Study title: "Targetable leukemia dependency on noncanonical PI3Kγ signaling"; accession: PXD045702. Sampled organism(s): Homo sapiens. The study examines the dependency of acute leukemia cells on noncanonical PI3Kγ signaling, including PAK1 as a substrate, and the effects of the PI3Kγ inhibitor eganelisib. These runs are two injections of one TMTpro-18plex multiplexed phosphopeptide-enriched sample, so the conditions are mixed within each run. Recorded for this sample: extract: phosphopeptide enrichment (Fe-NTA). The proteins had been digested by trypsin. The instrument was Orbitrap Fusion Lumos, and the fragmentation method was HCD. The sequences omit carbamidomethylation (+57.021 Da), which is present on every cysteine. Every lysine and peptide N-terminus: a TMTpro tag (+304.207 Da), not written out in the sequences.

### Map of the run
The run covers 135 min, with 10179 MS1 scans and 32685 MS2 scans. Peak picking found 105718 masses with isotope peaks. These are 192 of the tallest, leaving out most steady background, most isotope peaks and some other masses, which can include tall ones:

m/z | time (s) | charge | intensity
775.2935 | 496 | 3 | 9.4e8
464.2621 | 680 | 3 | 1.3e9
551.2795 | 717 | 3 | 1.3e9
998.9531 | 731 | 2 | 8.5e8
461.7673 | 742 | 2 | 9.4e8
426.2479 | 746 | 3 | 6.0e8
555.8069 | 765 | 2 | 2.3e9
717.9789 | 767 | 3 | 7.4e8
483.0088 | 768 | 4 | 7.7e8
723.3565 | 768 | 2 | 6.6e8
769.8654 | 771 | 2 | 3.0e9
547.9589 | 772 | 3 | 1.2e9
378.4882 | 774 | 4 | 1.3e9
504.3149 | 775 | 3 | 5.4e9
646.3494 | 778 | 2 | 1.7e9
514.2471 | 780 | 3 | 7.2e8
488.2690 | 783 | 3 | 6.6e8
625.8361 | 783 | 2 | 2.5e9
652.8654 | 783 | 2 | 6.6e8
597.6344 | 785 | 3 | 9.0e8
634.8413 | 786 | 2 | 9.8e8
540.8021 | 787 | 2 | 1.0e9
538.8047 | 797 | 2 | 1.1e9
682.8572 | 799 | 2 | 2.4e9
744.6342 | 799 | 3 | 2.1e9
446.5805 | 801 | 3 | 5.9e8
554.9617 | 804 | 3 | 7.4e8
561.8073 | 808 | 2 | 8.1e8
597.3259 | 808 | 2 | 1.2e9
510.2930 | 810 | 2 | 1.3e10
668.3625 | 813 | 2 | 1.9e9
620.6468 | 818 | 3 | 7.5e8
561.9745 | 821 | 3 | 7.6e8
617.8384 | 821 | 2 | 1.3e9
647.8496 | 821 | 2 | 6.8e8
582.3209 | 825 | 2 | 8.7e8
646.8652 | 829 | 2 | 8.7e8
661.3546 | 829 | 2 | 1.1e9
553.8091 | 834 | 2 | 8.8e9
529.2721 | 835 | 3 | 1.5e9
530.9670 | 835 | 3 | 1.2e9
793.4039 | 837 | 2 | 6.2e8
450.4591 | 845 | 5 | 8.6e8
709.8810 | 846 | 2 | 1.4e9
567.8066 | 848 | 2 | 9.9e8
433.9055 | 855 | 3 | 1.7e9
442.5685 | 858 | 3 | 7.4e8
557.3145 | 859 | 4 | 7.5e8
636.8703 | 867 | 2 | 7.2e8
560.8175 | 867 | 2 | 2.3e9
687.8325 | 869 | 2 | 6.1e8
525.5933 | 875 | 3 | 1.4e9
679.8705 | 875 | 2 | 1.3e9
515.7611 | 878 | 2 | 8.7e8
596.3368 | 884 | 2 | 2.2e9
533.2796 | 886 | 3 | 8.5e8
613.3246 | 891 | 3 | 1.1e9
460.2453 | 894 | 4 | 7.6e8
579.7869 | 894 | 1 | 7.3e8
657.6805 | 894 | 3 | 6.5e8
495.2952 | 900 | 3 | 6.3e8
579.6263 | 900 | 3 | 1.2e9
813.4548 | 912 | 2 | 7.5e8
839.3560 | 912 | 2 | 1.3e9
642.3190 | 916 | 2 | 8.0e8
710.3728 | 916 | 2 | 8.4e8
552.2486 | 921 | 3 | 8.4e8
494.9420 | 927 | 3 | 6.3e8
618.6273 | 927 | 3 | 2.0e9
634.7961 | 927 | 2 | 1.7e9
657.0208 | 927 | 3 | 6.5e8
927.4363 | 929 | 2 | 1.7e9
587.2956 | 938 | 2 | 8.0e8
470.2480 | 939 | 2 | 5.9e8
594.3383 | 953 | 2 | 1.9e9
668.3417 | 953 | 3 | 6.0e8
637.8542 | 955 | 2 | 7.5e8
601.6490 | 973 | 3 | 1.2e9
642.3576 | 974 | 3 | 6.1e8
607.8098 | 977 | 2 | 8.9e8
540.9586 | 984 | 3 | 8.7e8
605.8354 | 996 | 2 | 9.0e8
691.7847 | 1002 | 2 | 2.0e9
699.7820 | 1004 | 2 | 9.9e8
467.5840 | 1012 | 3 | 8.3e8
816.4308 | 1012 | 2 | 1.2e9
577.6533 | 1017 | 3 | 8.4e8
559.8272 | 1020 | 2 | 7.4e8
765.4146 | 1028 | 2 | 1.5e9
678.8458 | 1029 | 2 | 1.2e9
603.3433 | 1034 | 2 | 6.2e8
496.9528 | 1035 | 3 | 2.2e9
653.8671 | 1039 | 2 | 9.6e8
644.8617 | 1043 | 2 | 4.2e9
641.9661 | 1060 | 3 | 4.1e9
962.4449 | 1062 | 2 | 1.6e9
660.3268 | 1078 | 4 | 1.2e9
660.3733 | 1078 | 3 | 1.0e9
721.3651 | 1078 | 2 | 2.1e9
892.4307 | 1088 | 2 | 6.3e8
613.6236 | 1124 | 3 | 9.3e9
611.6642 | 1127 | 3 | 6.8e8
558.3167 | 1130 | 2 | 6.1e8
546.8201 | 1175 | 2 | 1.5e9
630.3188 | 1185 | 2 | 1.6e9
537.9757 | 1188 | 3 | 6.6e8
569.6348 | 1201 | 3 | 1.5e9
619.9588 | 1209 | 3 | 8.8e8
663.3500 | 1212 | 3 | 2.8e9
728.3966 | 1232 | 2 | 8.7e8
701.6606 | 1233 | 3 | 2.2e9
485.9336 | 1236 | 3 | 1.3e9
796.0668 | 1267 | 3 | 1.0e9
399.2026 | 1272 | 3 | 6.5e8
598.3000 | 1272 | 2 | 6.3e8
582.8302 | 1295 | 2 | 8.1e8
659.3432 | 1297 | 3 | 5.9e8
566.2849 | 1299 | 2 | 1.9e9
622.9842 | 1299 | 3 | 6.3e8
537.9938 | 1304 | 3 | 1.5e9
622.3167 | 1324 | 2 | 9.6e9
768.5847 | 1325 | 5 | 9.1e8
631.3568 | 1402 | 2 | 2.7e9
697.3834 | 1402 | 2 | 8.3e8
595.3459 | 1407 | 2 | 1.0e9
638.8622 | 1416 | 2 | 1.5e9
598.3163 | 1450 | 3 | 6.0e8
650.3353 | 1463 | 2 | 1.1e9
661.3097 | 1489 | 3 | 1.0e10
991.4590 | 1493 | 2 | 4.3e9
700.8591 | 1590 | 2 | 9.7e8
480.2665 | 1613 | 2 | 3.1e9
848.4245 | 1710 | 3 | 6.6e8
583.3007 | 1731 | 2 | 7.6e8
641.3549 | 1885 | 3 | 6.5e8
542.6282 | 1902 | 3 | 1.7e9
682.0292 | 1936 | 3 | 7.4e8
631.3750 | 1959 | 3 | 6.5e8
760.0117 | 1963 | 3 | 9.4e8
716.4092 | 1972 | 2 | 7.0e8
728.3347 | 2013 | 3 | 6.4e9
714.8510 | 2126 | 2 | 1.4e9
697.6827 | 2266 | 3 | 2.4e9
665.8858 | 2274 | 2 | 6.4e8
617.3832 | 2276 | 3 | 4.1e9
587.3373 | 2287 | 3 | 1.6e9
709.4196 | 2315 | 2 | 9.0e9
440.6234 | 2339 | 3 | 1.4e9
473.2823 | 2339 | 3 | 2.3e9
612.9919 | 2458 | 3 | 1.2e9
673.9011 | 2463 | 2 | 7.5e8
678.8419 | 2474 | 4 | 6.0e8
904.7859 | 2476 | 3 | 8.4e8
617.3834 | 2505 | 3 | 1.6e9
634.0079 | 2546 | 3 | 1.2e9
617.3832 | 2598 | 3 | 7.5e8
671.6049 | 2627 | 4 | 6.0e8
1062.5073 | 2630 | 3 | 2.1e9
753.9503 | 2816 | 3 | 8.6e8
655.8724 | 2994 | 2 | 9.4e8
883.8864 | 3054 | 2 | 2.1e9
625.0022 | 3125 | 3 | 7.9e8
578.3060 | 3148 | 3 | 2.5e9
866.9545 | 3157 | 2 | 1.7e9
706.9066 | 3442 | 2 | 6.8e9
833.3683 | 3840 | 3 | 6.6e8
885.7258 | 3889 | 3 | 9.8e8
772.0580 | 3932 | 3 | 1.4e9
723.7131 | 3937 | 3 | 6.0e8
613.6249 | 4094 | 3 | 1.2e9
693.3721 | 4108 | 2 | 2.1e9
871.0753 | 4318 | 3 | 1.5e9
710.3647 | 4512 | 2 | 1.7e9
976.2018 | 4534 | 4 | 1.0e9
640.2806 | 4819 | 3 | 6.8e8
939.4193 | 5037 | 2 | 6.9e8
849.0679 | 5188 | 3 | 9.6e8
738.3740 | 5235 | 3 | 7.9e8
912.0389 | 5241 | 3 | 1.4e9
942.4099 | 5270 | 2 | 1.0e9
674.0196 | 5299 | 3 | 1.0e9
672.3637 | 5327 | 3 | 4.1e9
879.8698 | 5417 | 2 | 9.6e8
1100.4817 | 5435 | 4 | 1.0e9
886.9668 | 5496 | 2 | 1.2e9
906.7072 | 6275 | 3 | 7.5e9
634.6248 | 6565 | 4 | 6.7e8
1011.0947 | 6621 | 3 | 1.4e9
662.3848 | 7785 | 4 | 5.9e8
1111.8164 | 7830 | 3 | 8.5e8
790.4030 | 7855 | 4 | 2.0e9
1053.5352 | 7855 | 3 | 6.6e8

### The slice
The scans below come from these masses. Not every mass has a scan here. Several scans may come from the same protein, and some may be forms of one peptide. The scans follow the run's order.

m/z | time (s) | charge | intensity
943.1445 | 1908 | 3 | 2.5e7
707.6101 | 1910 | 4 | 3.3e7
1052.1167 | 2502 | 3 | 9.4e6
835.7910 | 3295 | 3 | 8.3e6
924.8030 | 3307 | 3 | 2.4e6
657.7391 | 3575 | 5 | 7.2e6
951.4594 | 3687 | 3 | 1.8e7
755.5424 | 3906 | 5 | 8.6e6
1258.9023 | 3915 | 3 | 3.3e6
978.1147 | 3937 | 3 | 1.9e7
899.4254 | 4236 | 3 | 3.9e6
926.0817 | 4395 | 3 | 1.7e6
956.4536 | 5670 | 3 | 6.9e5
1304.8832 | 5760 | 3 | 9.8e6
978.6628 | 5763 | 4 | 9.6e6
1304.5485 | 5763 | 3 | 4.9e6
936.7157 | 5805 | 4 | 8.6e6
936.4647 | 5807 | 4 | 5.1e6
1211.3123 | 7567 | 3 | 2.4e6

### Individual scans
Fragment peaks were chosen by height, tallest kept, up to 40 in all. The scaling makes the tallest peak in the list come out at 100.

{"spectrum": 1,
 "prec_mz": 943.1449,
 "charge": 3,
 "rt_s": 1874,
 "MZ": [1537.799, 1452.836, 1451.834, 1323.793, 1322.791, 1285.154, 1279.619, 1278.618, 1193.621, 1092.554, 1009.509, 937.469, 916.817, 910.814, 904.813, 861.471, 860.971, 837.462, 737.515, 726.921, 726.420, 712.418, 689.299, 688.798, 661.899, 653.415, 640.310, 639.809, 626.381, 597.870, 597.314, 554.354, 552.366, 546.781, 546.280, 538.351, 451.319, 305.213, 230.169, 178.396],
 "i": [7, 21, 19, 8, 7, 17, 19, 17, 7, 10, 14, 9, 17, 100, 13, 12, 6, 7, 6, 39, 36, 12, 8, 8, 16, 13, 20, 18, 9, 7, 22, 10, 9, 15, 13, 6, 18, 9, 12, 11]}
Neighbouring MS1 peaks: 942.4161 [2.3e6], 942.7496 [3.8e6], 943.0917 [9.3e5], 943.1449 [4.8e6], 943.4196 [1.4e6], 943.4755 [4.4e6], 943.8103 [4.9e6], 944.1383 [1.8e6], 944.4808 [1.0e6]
Peptide call: KAGLESGAEPGDGDS(+79.97)DTTK
Est. probability: 99%
Protein: H/ACA ribonucleoprotein complex subunit DKC1 (DKC1, O60832)
Assigned peaks: 726.921: b9++ M+1; 726.420: b9++; 1452.836: b9+ M+1; 640.310: y10-H3PO4++ M+1; 1451.834: b9+; 1279.619: y10-H3PO4+ M+1; 639.809: y10-H3PO4++; 451.319: y1+; 1278.618: y10-H3PO4+; 661.899: b8++; 1009.509: y7-H3PO4+; 653.415: y3+; 861.471: b12++ M+1; 554.354: b5++; 305.213: whole tag; 552.366: y2+; 937.469: parent-NH3+++; 626.381: b7++; 1323.793: b8+ M+1; 689.299: y10++ M+1; 688.798: y10++; 837.462: y5-H3PO4+; 597.870: b6++; 1322.791: b8+; 737.515: b1+; 860.971: b12++

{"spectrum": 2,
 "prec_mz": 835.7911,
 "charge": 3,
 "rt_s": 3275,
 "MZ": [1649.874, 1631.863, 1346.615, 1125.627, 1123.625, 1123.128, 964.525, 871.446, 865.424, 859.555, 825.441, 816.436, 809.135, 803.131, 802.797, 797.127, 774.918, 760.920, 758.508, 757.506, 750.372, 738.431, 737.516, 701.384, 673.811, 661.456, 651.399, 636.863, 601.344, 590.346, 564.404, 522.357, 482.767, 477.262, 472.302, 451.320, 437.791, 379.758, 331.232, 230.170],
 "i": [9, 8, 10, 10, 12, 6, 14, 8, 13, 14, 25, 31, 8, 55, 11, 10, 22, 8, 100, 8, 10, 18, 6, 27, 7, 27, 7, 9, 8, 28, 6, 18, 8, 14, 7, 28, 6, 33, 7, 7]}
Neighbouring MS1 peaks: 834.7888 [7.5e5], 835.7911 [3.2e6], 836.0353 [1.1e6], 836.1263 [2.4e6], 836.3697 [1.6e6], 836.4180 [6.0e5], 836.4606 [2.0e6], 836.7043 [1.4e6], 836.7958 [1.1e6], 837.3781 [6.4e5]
Peptide call: KHS(+79.97)EEAEFTPPLK
Est. probability: 99%
Protein: DNA-directed RNA polymerase I subunit RPA43 (POLR1F, Q3B726)
Assigned peaks: 758.508: y4+; 803.131: parent-H3PO4+++; 379.758: y4++; 451.320: y1+; 661.456: y3+; 701.384: b7-H3PO4++; 825.441: b9-H3PO4++; 774.918: b8-H3PO4++; 859.555: y5+; 865.424: b9-H2O++; 750.372: b7++; 636.863: b6-H3PO4++; 1649.874: b9-H3PO4+; 601.344: b5-H3PO4++; 331.232: y3++; 472.302: b3-H3PO4++; 737.516: b1+; 437.791: b2++; 564.404: y2+

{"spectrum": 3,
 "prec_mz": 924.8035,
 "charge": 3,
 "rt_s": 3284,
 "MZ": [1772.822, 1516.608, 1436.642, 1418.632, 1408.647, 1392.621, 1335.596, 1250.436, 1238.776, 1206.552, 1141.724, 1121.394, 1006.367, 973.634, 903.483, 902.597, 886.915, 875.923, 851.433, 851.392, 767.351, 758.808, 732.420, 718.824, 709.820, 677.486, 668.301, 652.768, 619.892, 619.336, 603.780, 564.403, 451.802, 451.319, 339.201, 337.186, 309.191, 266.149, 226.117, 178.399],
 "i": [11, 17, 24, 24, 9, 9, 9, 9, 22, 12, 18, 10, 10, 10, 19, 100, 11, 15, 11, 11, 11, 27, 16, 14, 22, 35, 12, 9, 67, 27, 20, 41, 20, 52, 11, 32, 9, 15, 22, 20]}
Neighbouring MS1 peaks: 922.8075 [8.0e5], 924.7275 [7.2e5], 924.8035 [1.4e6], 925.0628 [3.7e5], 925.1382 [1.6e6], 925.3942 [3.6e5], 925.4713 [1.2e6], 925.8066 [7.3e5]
Peptide call: RESESES(+79.97)DETPPAAPQLIK
Est. probability: 50%
Other possibilities: RESES(+79.97)ESDETPPAAPQLIK, 45%; RES(+79.97)ESESDETPPAAPQLIK, 5%
These differ only in where the modification sits.
Protein: H/ACA ribonucleoprotein complex subunit DKC1 (DKC1, O60832)
Assigned peaks for the first candidate: 902.597: y5+; 619.892: y9++; 451.319: y1+; 564.403: y2+; 677.486: y3+; 337.186: internal-PPAA; 758.808: b10-H2O++; 1436.642: b10-H3PO4+; 1238.776: y9+; 226.117: internal-PQ; 451.802: y5++; 603.780: b8-H3PO4++; 1141.724: y8+; 1516.608: b10-H2O+; 266.149: internal-PPA; 718.824: b10-H3PO4++; 668.301: b9-H3PO4++; 1206.552: b8-H3PO4+; 767.351: b11-H3PO4++; 1772.822: b14-H3PO4+; 339.201: b3++; 886.915: b14-H3PO4++; 851.392: b13-H3PO4++; 973.634: y6+; 652.768: b8++; 1335.596: b9-H3PO4+

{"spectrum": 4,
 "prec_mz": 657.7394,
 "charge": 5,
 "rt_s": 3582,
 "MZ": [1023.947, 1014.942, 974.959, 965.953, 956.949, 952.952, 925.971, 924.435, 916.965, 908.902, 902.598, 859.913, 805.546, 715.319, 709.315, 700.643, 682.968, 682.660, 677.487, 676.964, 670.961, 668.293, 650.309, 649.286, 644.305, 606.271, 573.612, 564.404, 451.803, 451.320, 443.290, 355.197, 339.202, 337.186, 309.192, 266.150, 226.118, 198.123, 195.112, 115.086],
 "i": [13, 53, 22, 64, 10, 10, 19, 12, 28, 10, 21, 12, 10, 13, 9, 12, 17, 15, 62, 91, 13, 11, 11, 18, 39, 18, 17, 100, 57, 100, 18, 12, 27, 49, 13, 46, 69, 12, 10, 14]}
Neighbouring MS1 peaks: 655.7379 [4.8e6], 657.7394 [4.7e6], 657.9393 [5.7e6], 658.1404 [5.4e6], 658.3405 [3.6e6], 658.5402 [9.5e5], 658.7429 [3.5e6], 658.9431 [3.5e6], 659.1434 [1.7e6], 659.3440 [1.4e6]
Peptide call: KRES(+79.97)ES(+79.97)ESDETPPAAPQLIK
Est. probability: 40%
Other possibilities: KRESES(+79.97)ES(+79.97)DETPPAAPQLIK, 30%; KRES(+79.97)ESES(+79.97)DETPPAAPQLIK, 20%
These differ only in where the modification sits.
Protein: H/ACA ribonucleoprotein complex subunit DKC1 (DKC1, O60832)
Assigned peaks for the first candidate: 451.320: y1+; 564.404: y2+; 226.118: internal-PQ; 677.487: y3+; 451.803: y5++; 1014.942: b11-H2O++; 337.186: internal-PPAA; 266.150: internal-PPA; 339.202: internal-PQL; 974.959: b11-H3PO4++; 902.598: y5+; 649.286: b10+++; 606.271: b9+++; 443.290: y5-NH3++; 682.968: b11+++; 1023.947: b11++; 715.319: b12+++; 198.123: internal-PQ-CO; 859.913: b9-H3PO4++; 924.435: b10-H3PO4++; 805.546: y4+; 908.902: b9++; 195.112: internal-PP

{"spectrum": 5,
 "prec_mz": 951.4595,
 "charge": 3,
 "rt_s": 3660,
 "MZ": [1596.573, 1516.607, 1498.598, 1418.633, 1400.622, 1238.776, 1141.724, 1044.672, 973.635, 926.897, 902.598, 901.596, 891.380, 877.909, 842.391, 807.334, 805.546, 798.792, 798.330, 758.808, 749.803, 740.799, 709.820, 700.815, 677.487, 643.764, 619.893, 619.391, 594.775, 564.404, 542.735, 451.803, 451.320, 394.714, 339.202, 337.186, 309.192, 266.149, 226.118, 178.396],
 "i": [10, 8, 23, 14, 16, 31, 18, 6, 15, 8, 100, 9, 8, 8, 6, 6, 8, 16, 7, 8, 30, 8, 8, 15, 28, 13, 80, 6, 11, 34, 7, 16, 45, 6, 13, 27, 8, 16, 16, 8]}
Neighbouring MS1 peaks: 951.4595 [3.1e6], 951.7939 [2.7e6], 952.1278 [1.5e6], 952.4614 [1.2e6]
Peptide call: RES(+79.97)ES(+79.97)ESDETPPAAPQLIK
Est. probability: 85%
Other possibilities: RES(+79.97)ESES(+79.97)DETPPAAPQLIK, 10%
These differ only in where the modification sits.
Protein: H/ACA ribonucleoprotein complex subunit DKC1 (DKC1, O60832)
Assigned peaks for the first candidate: 902.598: y5+; 619.893: y9++; 451.320: y1+; 564.404: y2+; 1238.776: y9+; 677.487: y3+; 337.186: internal-PPAA; 1141.724: y8+; 798.792: b10-H2O++; 226.118: internal-PQ; 266.149: internal-PPA; 451.803: y5++; 973.635: y6+; 643.764: b8-H3PO4++; 339.202: internal-PQL; 1596.573: b10-H2O+; 891.380: b13-H3PO4++; 805.546: y4+; 1516.607: b10-H3PO4+; 926.897: b14-H3PO4++; 758.808: b10-H3PO4++; 542.735: b6-H3PO4++; 807.334: b11-H3PO4++; 1044.672: y7+; 394.714: b4-H3PO4++

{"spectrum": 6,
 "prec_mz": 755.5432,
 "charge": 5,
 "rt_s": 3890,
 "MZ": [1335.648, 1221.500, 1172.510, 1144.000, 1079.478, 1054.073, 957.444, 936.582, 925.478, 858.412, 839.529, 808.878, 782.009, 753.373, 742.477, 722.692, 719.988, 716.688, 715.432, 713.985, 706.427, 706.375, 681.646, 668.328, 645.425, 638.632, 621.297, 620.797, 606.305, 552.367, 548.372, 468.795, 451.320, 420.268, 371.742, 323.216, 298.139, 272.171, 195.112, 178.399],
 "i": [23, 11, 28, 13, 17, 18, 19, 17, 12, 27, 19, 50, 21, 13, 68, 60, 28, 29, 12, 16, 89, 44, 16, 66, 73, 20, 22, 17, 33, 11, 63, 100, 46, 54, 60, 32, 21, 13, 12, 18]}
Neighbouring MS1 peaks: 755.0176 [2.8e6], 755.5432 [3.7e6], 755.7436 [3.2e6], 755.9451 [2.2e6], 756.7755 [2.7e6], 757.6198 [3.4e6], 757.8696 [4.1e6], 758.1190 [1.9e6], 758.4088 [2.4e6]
Peptide call: ADDFPVRDDPS(+79.97)DVT(+79.97)DEDEGPAEPPPPPK at M+1
Est. probability: 90%
Protein: Rab-like protein 6 (RABL6, Q3YEC7)
Assigned peaks: 468.795: y6++; 645.425: y3+; 742.477: y4+; 668.328: b9++; 548.372: y2+; 371.742: y4++; 420.268: y5++; 808.878: b12-H3PO4++; 451.320: y1+; 606.305: b3+; 323.216: y3++; 858.412: b13-H3PO4++; 1335.648: b9+; 298.139: internal-PAE; 839.529: y5+; 936.582: y6+; 753.373: b4+; 195.112: internal-PP; 1221.500: b19-H3PO4++

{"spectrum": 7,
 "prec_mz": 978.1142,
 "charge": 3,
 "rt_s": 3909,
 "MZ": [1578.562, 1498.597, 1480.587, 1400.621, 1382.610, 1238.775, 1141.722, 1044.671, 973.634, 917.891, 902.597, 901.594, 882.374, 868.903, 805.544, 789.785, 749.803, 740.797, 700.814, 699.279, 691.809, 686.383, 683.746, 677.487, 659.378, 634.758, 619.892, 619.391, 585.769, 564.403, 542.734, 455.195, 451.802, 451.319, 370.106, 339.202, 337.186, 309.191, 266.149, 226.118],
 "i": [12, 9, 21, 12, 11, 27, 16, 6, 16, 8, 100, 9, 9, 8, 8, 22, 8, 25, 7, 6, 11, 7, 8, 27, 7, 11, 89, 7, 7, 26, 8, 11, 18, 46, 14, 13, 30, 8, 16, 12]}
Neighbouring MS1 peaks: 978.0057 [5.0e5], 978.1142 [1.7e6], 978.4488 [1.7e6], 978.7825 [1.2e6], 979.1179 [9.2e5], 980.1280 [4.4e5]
Against scan 5, this peptide measures about 79.96 Da heavier. The peaks in common include that scan's y4+, y5+, y5++, y6+, y7+, y8+, y9+ and y9++.
Peptide call: RES(+79.97)ES(+79.97)ES(+79.97)DETPPAAPQLIK
Est. probability: 75%
Protein: H/ACA ribonucleoprotein complex subunit DKC1 (DKC1, O60832), if the peptide is right
Assigned peaks: 902.597: y5+; 619.892: y9++; 451.319: y1+; 337.186: internal-PPAA; 1238.775: y9+; 677.487: y3+; 564.403: y2+; 451.802: y5++; 1141.722: y8+; 973.634: y6+; 266.149: internal-PPA; 339.202: internal-PQL; 226.118: internal-PQ; 805.544: y4+; 542.734: b6-H3PO4++; 683.746: b8-H3PO4++; 659.378: b3-H3PO4+; 1044.671: y7+

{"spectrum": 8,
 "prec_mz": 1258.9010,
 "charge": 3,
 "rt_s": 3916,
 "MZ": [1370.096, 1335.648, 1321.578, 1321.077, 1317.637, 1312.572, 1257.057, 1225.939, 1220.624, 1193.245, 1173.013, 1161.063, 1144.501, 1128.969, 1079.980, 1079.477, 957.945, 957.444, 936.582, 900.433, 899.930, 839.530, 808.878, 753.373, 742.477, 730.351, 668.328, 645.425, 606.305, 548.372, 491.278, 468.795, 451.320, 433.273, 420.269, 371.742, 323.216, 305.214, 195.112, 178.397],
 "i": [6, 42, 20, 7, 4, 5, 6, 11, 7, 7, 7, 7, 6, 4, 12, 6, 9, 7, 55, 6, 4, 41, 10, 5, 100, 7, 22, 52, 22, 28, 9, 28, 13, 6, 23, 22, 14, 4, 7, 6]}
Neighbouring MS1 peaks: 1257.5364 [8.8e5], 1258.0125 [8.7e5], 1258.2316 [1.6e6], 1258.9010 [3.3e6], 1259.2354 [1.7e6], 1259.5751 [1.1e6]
Peptide call: ADDFPVRDDPS(+79.97)DVT(+79.97)DEDEGPAEPPPPPK at M+2
Est. probability: 90%
Protein: Rab-like protein 6 (RABL6, Q3YEC7)
Assigned peaks: 742.477: y4+; 936.582: y6+; 645.425: y3+; 1335.648: b9+; 839.530: y5+; 548.372: y2+; 468.795: y6++; 420.269: y5++; 606.305: b3+; 668.328: b9++; 371.742: y4++; 323.216: y3++; 451.320: y1+; 808.878: b12-H3PO4++; 491.278: b2+; 1220.624: b8+; 195.112: internal-PP; 753.373: b4+; 1317.637: b9-H2O+; 305.214: whole tag

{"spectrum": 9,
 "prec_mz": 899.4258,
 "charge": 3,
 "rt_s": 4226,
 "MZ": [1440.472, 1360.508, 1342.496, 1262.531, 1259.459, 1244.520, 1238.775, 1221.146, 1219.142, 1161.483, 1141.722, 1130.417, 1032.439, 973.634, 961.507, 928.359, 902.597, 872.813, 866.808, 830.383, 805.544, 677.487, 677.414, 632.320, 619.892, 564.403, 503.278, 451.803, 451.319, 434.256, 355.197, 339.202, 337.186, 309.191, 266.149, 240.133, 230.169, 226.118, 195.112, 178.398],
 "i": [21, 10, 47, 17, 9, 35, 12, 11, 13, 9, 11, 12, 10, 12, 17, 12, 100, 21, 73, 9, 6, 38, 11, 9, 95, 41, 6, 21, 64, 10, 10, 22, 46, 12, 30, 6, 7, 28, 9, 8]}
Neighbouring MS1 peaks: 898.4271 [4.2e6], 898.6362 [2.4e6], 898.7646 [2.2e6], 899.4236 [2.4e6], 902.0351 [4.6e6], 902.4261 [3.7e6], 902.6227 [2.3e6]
Relative to scan 5, the neutral mass is about 156.10 Da lighter. The peaks in common include that scan's y3+, y4+, y5+, y5++, y6+, y8+, y9+ and y9++.
Peptide call: ES(+79.97)ES(+79.97)ESDETPPAAPQLIK
Est. probability: 75%
Other possibilities: ES(+79.97)ESES(+79.97)DETPPAAPQLIK, 15%; ESES(+79.97)ES(+79.97)DETPPAAPQLIK, 10%
These differ only in where the modification sits.
Protein: H/ACA ribonucleoprotein complex subunit DKC1 (DKC1, O60832)
Assigned peaks for the first candidate: 902.597: y5+; 619.892: y9++; 451.319: y1+; 337.186: internal-PPAA; 564.403: y2+; 677.487: y3+; 266.149: internal-PPA; 226.118: internal-PQ; 339.202: internal-PQL; 1440.472: b9-H2O+; 451.803: y5++; 1238.775: y9+; 1130.417: b7-H3PO4+; 973.634: y6+; 928.359: b5-H3PO4+; 1141.722: y8+; 1360.508: b9-H3PO4+; 434.256: b1+; 632.320: b3-H3PO4+; 1259.459: b8-H3PO4+; 195.112: internal-PP; 240.133: internal-PAA; 503.278: b2-H3PO4+; 805.544: y4+

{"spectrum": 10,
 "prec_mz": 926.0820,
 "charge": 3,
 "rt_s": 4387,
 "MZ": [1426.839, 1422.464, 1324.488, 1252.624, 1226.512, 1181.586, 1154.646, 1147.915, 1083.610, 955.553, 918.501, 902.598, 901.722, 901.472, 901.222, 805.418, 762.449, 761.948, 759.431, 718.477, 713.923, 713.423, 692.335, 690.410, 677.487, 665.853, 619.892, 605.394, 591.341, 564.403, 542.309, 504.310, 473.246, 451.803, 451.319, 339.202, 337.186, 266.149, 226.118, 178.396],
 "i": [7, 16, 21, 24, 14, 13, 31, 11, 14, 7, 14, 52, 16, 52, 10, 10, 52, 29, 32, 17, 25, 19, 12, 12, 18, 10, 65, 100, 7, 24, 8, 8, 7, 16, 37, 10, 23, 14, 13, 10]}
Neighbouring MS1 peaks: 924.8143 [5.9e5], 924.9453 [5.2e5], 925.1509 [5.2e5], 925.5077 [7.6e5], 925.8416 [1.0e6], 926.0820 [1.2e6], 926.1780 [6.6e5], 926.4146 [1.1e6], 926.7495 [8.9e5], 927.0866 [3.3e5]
Peptide call: ES(+79.97)ES(+79.97)ESDET(+79.97)PPAAPQLIK
Est. probability: 25%
Other possibilities: ES(+79.97)ES(+79.97)ES(+79.97)DETPPAAPQLIK, 25%; ES(+79.97)ESES(+79.97)DET(+79.97)PPAAPQLIK, 15%; ESES(+79.97)ES(+79.97)DET(+79.97)PPAAPQLIK, 15%
These differ only in where the modification sits.
Protein: H/ACA ribonucleoprotein complex subunit DKC1 (DKC1, O60832)
Assigned peaks for the first candidate: 619.892: y9++; 902.598: y5+; 451.319: y1+; 564.403: y2+; 337.186: internal-PPAA; 677.487: y3+; 451.803: y5++; 266.149: internal-PPA; 339.202: internal-PQL

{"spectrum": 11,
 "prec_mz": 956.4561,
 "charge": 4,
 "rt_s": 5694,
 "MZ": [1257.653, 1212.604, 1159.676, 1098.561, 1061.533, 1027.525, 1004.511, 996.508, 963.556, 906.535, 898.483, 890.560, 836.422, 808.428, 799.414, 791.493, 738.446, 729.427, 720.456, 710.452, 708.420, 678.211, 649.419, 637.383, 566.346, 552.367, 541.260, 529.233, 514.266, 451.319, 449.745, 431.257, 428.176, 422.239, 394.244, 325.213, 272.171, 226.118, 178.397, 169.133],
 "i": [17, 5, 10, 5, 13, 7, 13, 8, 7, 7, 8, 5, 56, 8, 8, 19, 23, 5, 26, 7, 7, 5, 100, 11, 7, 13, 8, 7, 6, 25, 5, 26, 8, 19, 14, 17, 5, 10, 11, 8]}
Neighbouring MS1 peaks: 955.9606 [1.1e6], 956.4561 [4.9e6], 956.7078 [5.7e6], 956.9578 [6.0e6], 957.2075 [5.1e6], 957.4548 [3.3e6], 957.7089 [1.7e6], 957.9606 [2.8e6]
Peptide call: GS(+79.97)PPLPAGPVPS(+79.97)QDITLS(+79.97)SEEEAEVAAPTK
Est. probability: 20%
Other possibilities: GS(+79.97)PPLPAGPVPSQDITLS(+79.97)S(+79.97)EEEAEVAAPTK, 20%; GS(+79.97)PPLPAGPVPS(+79.97)QDITLSS(+79.97)EEEAEVAAPTK, 20%; GS(+79.97)PPLPAGPVPSQDIT(+79.97)LS(+79.97)SEEEAEVAAPTK, 10%
These differ only in where the modification sits.
Protein: Rab-like protein 6 (RABL6, Q3YEC7), if the peptide is right
Assigned peaks for the first candidate: 649.419: y3+; 836.422: b5+; 720.456: y4+; 431.257: b2-H3PO4+; 451.319: y1+; 738.446: b5-H3PO4+; 422.239: internal-PAGPV; 791.493: y5+; 1257.653: b10+; 325.213: y3++; 1004.511: b7+; 552.367: y2+; 1061.533: b8+; 1159.676: b10-H3PO4+; 226.118: internal-PAG; 808.428: a5+; 963.556: b8-H3PO4+; 906.535: b7-H3PO4+; 529.233: b2+; 890.560: y6+

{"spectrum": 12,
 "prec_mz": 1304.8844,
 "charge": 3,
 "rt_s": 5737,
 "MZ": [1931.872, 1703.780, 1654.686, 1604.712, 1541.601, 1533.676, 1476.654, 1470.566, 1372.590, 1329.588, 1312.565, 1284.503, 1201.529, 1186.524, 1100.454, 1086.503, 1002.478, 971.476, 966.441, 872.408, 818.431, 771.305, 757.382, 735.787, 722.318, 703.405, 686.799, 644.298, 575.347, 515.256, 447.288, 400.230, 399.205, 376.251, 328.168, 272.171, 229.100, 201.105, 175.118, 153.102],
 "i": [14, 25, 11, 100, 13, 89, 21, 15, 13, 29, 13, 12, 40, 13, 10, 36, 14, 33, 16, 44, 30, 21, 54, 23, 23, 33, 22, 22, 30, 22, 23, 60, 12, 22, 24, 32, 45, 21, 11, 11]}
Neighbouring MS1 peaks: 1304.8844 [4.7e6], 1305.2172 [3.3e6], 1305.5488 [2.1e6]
Peptide call: AAQQDS(+79.97)DS(+79.97)DGEALGGNPMVAGFQDDVDLEDQPR at M+1
Est. probability: 98%
Protein: Rab-like protein 6 (RABL6, Q3YEC7)
Assigned peaks: 1604.712: y14+; 1533.676: y13+; 400.230: y3+; 757.382: y6+; 229.100: internal-PM; 872.408: y7+; 1201.529: y10+; 1086.503: y9+; 971.476: y8+; 703.405: b4+; 272.171: y2+; 818.431: b5+; 575.347: b3+; 1329.588: y11+; 1703.780: y15+; 328.168: internal-PMV; 447.288: b2+; 515.256: y4+; 644.298: y5+; 376.251: b1+; 201.105: internal-PM-CO; 1476.654: y12+; 966.441: y17++; 1470.566: b11-H3PO4+; 1002.478: b7-H3PO4+; 1931.872: y17+; 1541.601: b12-H3PO4+; 1312.565: y11-NH3+; 399.205: internal-PMVA; 1284.503: b9-H3PO4+; 1654.686: b13-H3PO4+; 175.118: y1+; 1100.454: b7+

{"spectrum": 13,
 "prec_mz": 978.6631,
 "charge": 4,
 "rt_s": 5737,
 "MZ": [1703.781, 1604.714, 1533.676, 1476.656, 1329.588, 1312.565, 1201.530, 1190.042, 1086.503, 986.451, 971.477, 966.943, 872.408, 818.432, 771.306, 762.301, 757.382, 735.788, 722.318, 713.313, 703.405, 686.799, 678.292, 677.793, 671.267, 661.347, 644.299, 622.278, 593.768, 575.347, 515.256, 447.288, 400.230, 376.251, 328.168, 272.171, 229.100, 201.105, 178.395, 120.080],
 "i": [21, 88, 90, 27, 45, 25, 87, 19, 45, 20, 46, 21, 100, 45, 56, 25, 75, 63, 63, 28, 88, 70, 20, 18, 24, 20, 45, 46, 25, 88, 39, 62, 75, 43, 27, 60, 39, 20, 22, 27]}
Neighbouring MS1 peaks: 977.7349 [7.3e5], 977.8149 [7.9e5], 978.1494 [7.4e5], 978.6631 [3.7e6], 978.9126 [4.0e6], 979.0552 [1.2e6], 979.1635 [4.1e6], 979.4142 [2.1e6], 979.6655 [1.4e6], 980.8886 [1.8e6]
Peptide call: AAQQDS(+79.97)DS(+79.97)DGEALGGNPMVAGFQDDVDLEDQPR
Est. probability: 99%
Protein: Rab-like protein 6 (RABL6, Q3YEC7)
Assigned peaks: 872.408: y7+; 1533.676: y13+; 703.405: b4+; 575.347: b3+; 1604.714: y14+; 1201.530: y10+; 400.230: y3+; 757.382: y6+; 447.288: b2+; 272.171: y2+; 971.477: y8+; 1086.503: y9+; 1329.588: y11+; 644.299: y5+; 818.432: b5+; 376.251: b1+; 515.256: y4+; 229.100: internal-PM; 328.168: internal-PMV; 1476.656: y12+; 120.080: Imm-F; 1312.565: y11-NH3+; 1703.781: y15+; 201.105: internal-PM-CO

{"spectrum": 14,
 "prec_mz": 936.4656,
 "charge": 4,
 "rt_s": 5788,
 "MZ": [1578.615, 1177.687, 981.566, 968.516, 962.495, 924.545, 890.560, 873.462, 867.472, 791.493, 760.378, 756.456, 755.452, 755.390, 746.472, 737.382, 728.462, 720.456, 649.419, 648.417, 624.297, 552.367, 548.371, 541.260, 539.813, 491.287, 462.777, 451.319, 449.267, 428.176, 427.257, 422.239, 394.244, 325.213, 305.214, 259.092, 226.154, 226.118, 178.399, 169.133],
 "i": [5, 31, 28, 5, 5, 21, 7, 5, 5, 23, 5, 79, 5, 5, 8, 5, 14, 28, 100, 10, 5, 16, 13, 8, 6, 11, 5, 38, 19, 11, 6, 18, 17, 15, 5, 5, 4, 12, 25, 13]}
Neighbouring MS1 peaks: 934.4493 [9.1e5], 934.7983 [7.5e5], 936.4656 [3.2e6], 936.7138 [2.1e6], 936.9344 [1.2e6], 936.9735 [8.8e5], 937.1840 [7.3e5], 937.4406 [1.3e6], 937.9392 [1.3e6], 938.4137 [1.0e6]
Peptide call: GSPPLPAGPVPS(+79.97)QDITLS(+79.97)SEEEAEVAAPTK
Est. probability: 20%
Other possibilities: GSPPLPAGPVPS(+79.97)QDITLSS(+79.97)EEEAEVAAPTK, 20%; GSPPLPAGPVPSQDITLS(+79.97)S(+79.97)EEEAEVAAPTK, 20%; GSPPLPAGPVPS(+79.97)QDIT(+79.97)LSSEEEAEVAAPTK, 10%
These differ only in where the modification sits.
Protein: Rab-like protein 6 (RABL6, Q3YEC7), if the peptide is right
Assigned peaks for the first candidate: 649.419: y3+; 756.456: b5+; 451.319: y1+; 1177.687: b10+; 981.566: b8+; 720.456: y4+; 791.493: y5+; 924.545: b7+; 449.267: b2+; 422.239: internal-PAGPV; 552.367: y2+; 325.213: y3++; 728.462: a5+; 226.118: internal-PAG; 890.560: y6+; 305.214: whole tag; 259.092: internal-EE

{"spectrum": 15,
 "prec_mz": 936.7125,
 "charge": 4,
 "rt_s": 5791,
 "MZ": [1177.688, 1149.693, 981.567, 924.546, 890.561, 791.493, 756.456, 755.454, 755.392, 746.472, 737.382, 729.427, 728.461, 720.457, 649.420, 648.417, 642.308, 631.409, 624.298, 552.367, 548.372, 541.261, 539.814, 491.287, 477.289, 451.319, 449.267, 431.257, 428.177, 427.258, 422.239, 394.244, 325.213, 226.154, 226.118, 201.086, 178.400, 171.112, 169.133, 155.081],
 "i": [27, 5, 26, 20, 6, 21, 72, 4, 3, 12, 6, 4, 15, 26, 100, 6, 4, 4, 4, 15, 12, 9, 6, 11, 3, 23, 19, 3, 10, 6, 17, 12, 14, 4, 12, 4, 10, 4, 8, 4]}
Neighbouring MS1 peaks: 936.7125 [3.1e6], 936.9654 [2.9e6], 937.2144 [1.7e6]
Peptide call: GSPPLPAGPVPS(+79.97)QDITLS(+79.97)SEEEAEVAAPTK at M+1
Est. probability: 20%
Other possibilities: GSPPLPAGPVPSQDITLS(+79.97)S(+79.97)EEEAEVAAPTK at M+1, 20%; GSPPLPAGPVPS(+79.97)QDITLSS(+79.97)EEEAEVAAPTK at M+1, 20%; GSPPLPAGPVPS(+79.97)QDIT(+79.97)LSSEEEAEVAAPTK at M+1, 10%
These differ only in where the modification sits.
Protein: Rab-like protein 6 (RABL6, Q3YEC7), if the peptide is right
Assigned peaks for the first candidate: 649.420: y3+; 756.456: b5+; 1177.688: b10+; 981.567: b8+; 720.457: y4+; 451.319: y1+; 791.493: y5+; 924.546: b7+; 449.267: b2+; 422.239: internal-PAGPV; 552.367: y2+; 728.461: a5+; 325.213: y3++; 226.118: internal-PAG; 890.561: y6+; 1149.693: a10+; 631.409: y3-H2O+; 171.112: internal-VA; 155.081: internal-GP; 201.086: internal-EA; 431.257: b2-H2O+

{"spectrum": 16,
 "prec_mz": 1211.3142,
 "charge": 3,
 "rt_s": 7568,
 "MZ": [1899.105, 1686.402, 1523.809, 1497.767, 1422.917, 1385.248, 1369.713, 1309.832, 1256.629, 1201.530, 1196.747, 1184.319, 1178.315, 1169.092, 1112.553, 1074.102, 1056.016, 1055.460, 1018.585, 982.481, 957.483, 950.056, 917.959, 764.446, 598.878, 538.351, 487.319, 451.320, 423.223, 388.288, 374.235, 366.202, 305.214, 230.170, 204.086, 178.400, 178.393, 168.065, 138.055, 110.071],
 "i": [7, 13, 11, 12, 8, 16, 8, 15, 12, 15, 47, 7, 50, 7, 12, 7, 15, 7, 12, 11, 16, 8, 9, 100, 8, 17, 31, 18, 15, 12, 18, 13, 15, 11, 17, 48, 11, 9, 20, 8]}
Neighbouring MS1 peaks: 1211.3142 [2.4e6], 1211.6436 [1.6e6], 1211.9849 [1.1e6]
Peptide call: S(+79.97)LPEEDVAEIQHAEEFLIKPESK at M+1
Est. probability: 99%
Protein: H/ACA ribonucleoprotein complex subunit DKC1 (DKC1, O60832)
Assigned peaks: 764.446: y4+; 1178.315: parent-H3PO4+++; 1196.747: y5+; 487.319: b2-H3PO4+; 451.320: y1+; 538.351: y2+; 1385.248: b19-H3PO4++; 957.483: b6-H3PO4+; 305.214: whole tag; 1309.832: y6+; 1056.016: b16-H3PO4++; 1112.553: b17-H3PO4++; 1018.585: y12++; 1256.629: b9-H3PO4+; 1497.767: b11-H3PO4+; 982.481: b15-H3PO4++; 1523.809: y21++; 917.959: b14-H3PO4++; 1422.917: y7+; 598.878: y5++; 950.056: y11++; 1369.713: b10-H3PO4+; 110.071: Imm-H; 1899.105: y11+; 1074.102: y13-NH3++; 1169.092: b18-H3PO4++; 1055.460: b6+

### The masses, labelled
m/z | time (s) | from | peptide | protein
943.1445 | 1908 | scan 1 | KAGLESGAEPGDGDS(+79.97)DTTK | DKC1
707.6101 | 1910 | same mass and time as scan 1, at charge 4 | KAGLESGAEPGDGDS(+79.97)DTTK | DKC1
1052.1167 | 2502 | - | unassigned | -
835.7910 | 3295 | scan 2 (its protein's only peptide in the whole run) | KHS(+79.97)EEAEFTPPLK | POLR1F (rests on one peptide)
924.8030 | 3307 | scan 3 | RESESES(+79.97)DETPPAAPQLIK (site uncertain) | DKC1
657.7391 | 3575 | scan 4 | KRES(+79.97)ES(+79.97)ESDETPPAAPQLIK (site uncertain) | DKC1
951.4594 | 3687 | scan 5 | RES(+79.97)ES(+79.97)ESDETPPAAPQLIK (site uncertain) | DKC1
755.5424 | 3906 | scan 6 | ADDFPVRDDPS(+79.97)DVT(+79.97)DEDEGPAEPPPPPK at M+1 | RABL6
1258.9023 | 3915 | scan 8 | ADDFPVRDDPS(+79.97)DVT(+79.97)DEDEGPAEPPPPPK at M+2 | RABL6
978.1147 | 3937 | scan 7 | RES(+79.97)ES(+79.97)ES(+79.97)DETPPAAPQLIK (uncertain) | DKC1, if the peptide is right
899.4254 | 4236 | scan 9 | ES(+79.97)ES(+79.97)ESDETPPAAPQLIK (site uncertain) | DKC1
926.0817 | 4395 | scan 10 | ES(+79.97)ES(+79.97)ESDET(+79.97)PPAAPQLIK (site uncertain) | DKC1
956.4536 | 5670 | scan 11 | GS(+79.97)PPLPAGPVPS(+79.97)QDITLS(+79.97)SEEEAEVAAPTK (only a guess) | RABL6, if the peptide is right
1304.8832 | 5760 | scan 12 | AAQQDS(+79.97)DS(+79.97)DGEALGGNPMVAGFQDDVDLEDQPR at M+1 | RABL6
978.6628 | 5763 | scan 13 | AAQQDS(+79.97)DS(+79.97)DGEALGGNPMVAGFQDDVDLEDQPR | RABL6
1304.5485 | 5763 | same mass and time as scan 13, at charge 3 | AAQQDS(+79.97)DS(+79.97)DGEALGGNPMVAGFQDDVDLEDQPR | RABL6
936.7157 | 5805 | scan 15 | GSPPLPAGPVPS(+79.97)QDITLS(+79.97)SEEEAEVAAPTK at M+1 (only a guess) | RABL6, if the peptide is right
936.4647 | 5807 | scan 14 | GSPPLPAGPVPS(+79.97)QDITLS(+79.97)SEEEAEVAAPTK (only a guess) | RABL6, if the peptide is right
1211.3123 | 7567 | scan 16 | S(+79.97)LPEEDVAEIQHAEEFLIKPESK at M+1 | DKC1

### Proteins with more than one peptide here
- Scans 1, 3, 4, 5, 9, 10 and 16: 5 peptides of H/ACA ribonucleoprotein complex subunit DKC1 (DKC1, O60832). These scans cover residues 21-43, 448-467 and 480-498 of its 514 residues. Scan 7 may belong here too.
- Scans 6, 8, 12 and 13: 2 peptides of Rab-like protein 6 (RABL6, Q3YEC7). These scans cover residues 420-452 and 586-613 of its 729 residues. Scans 11, 14 and 15 may belong here too.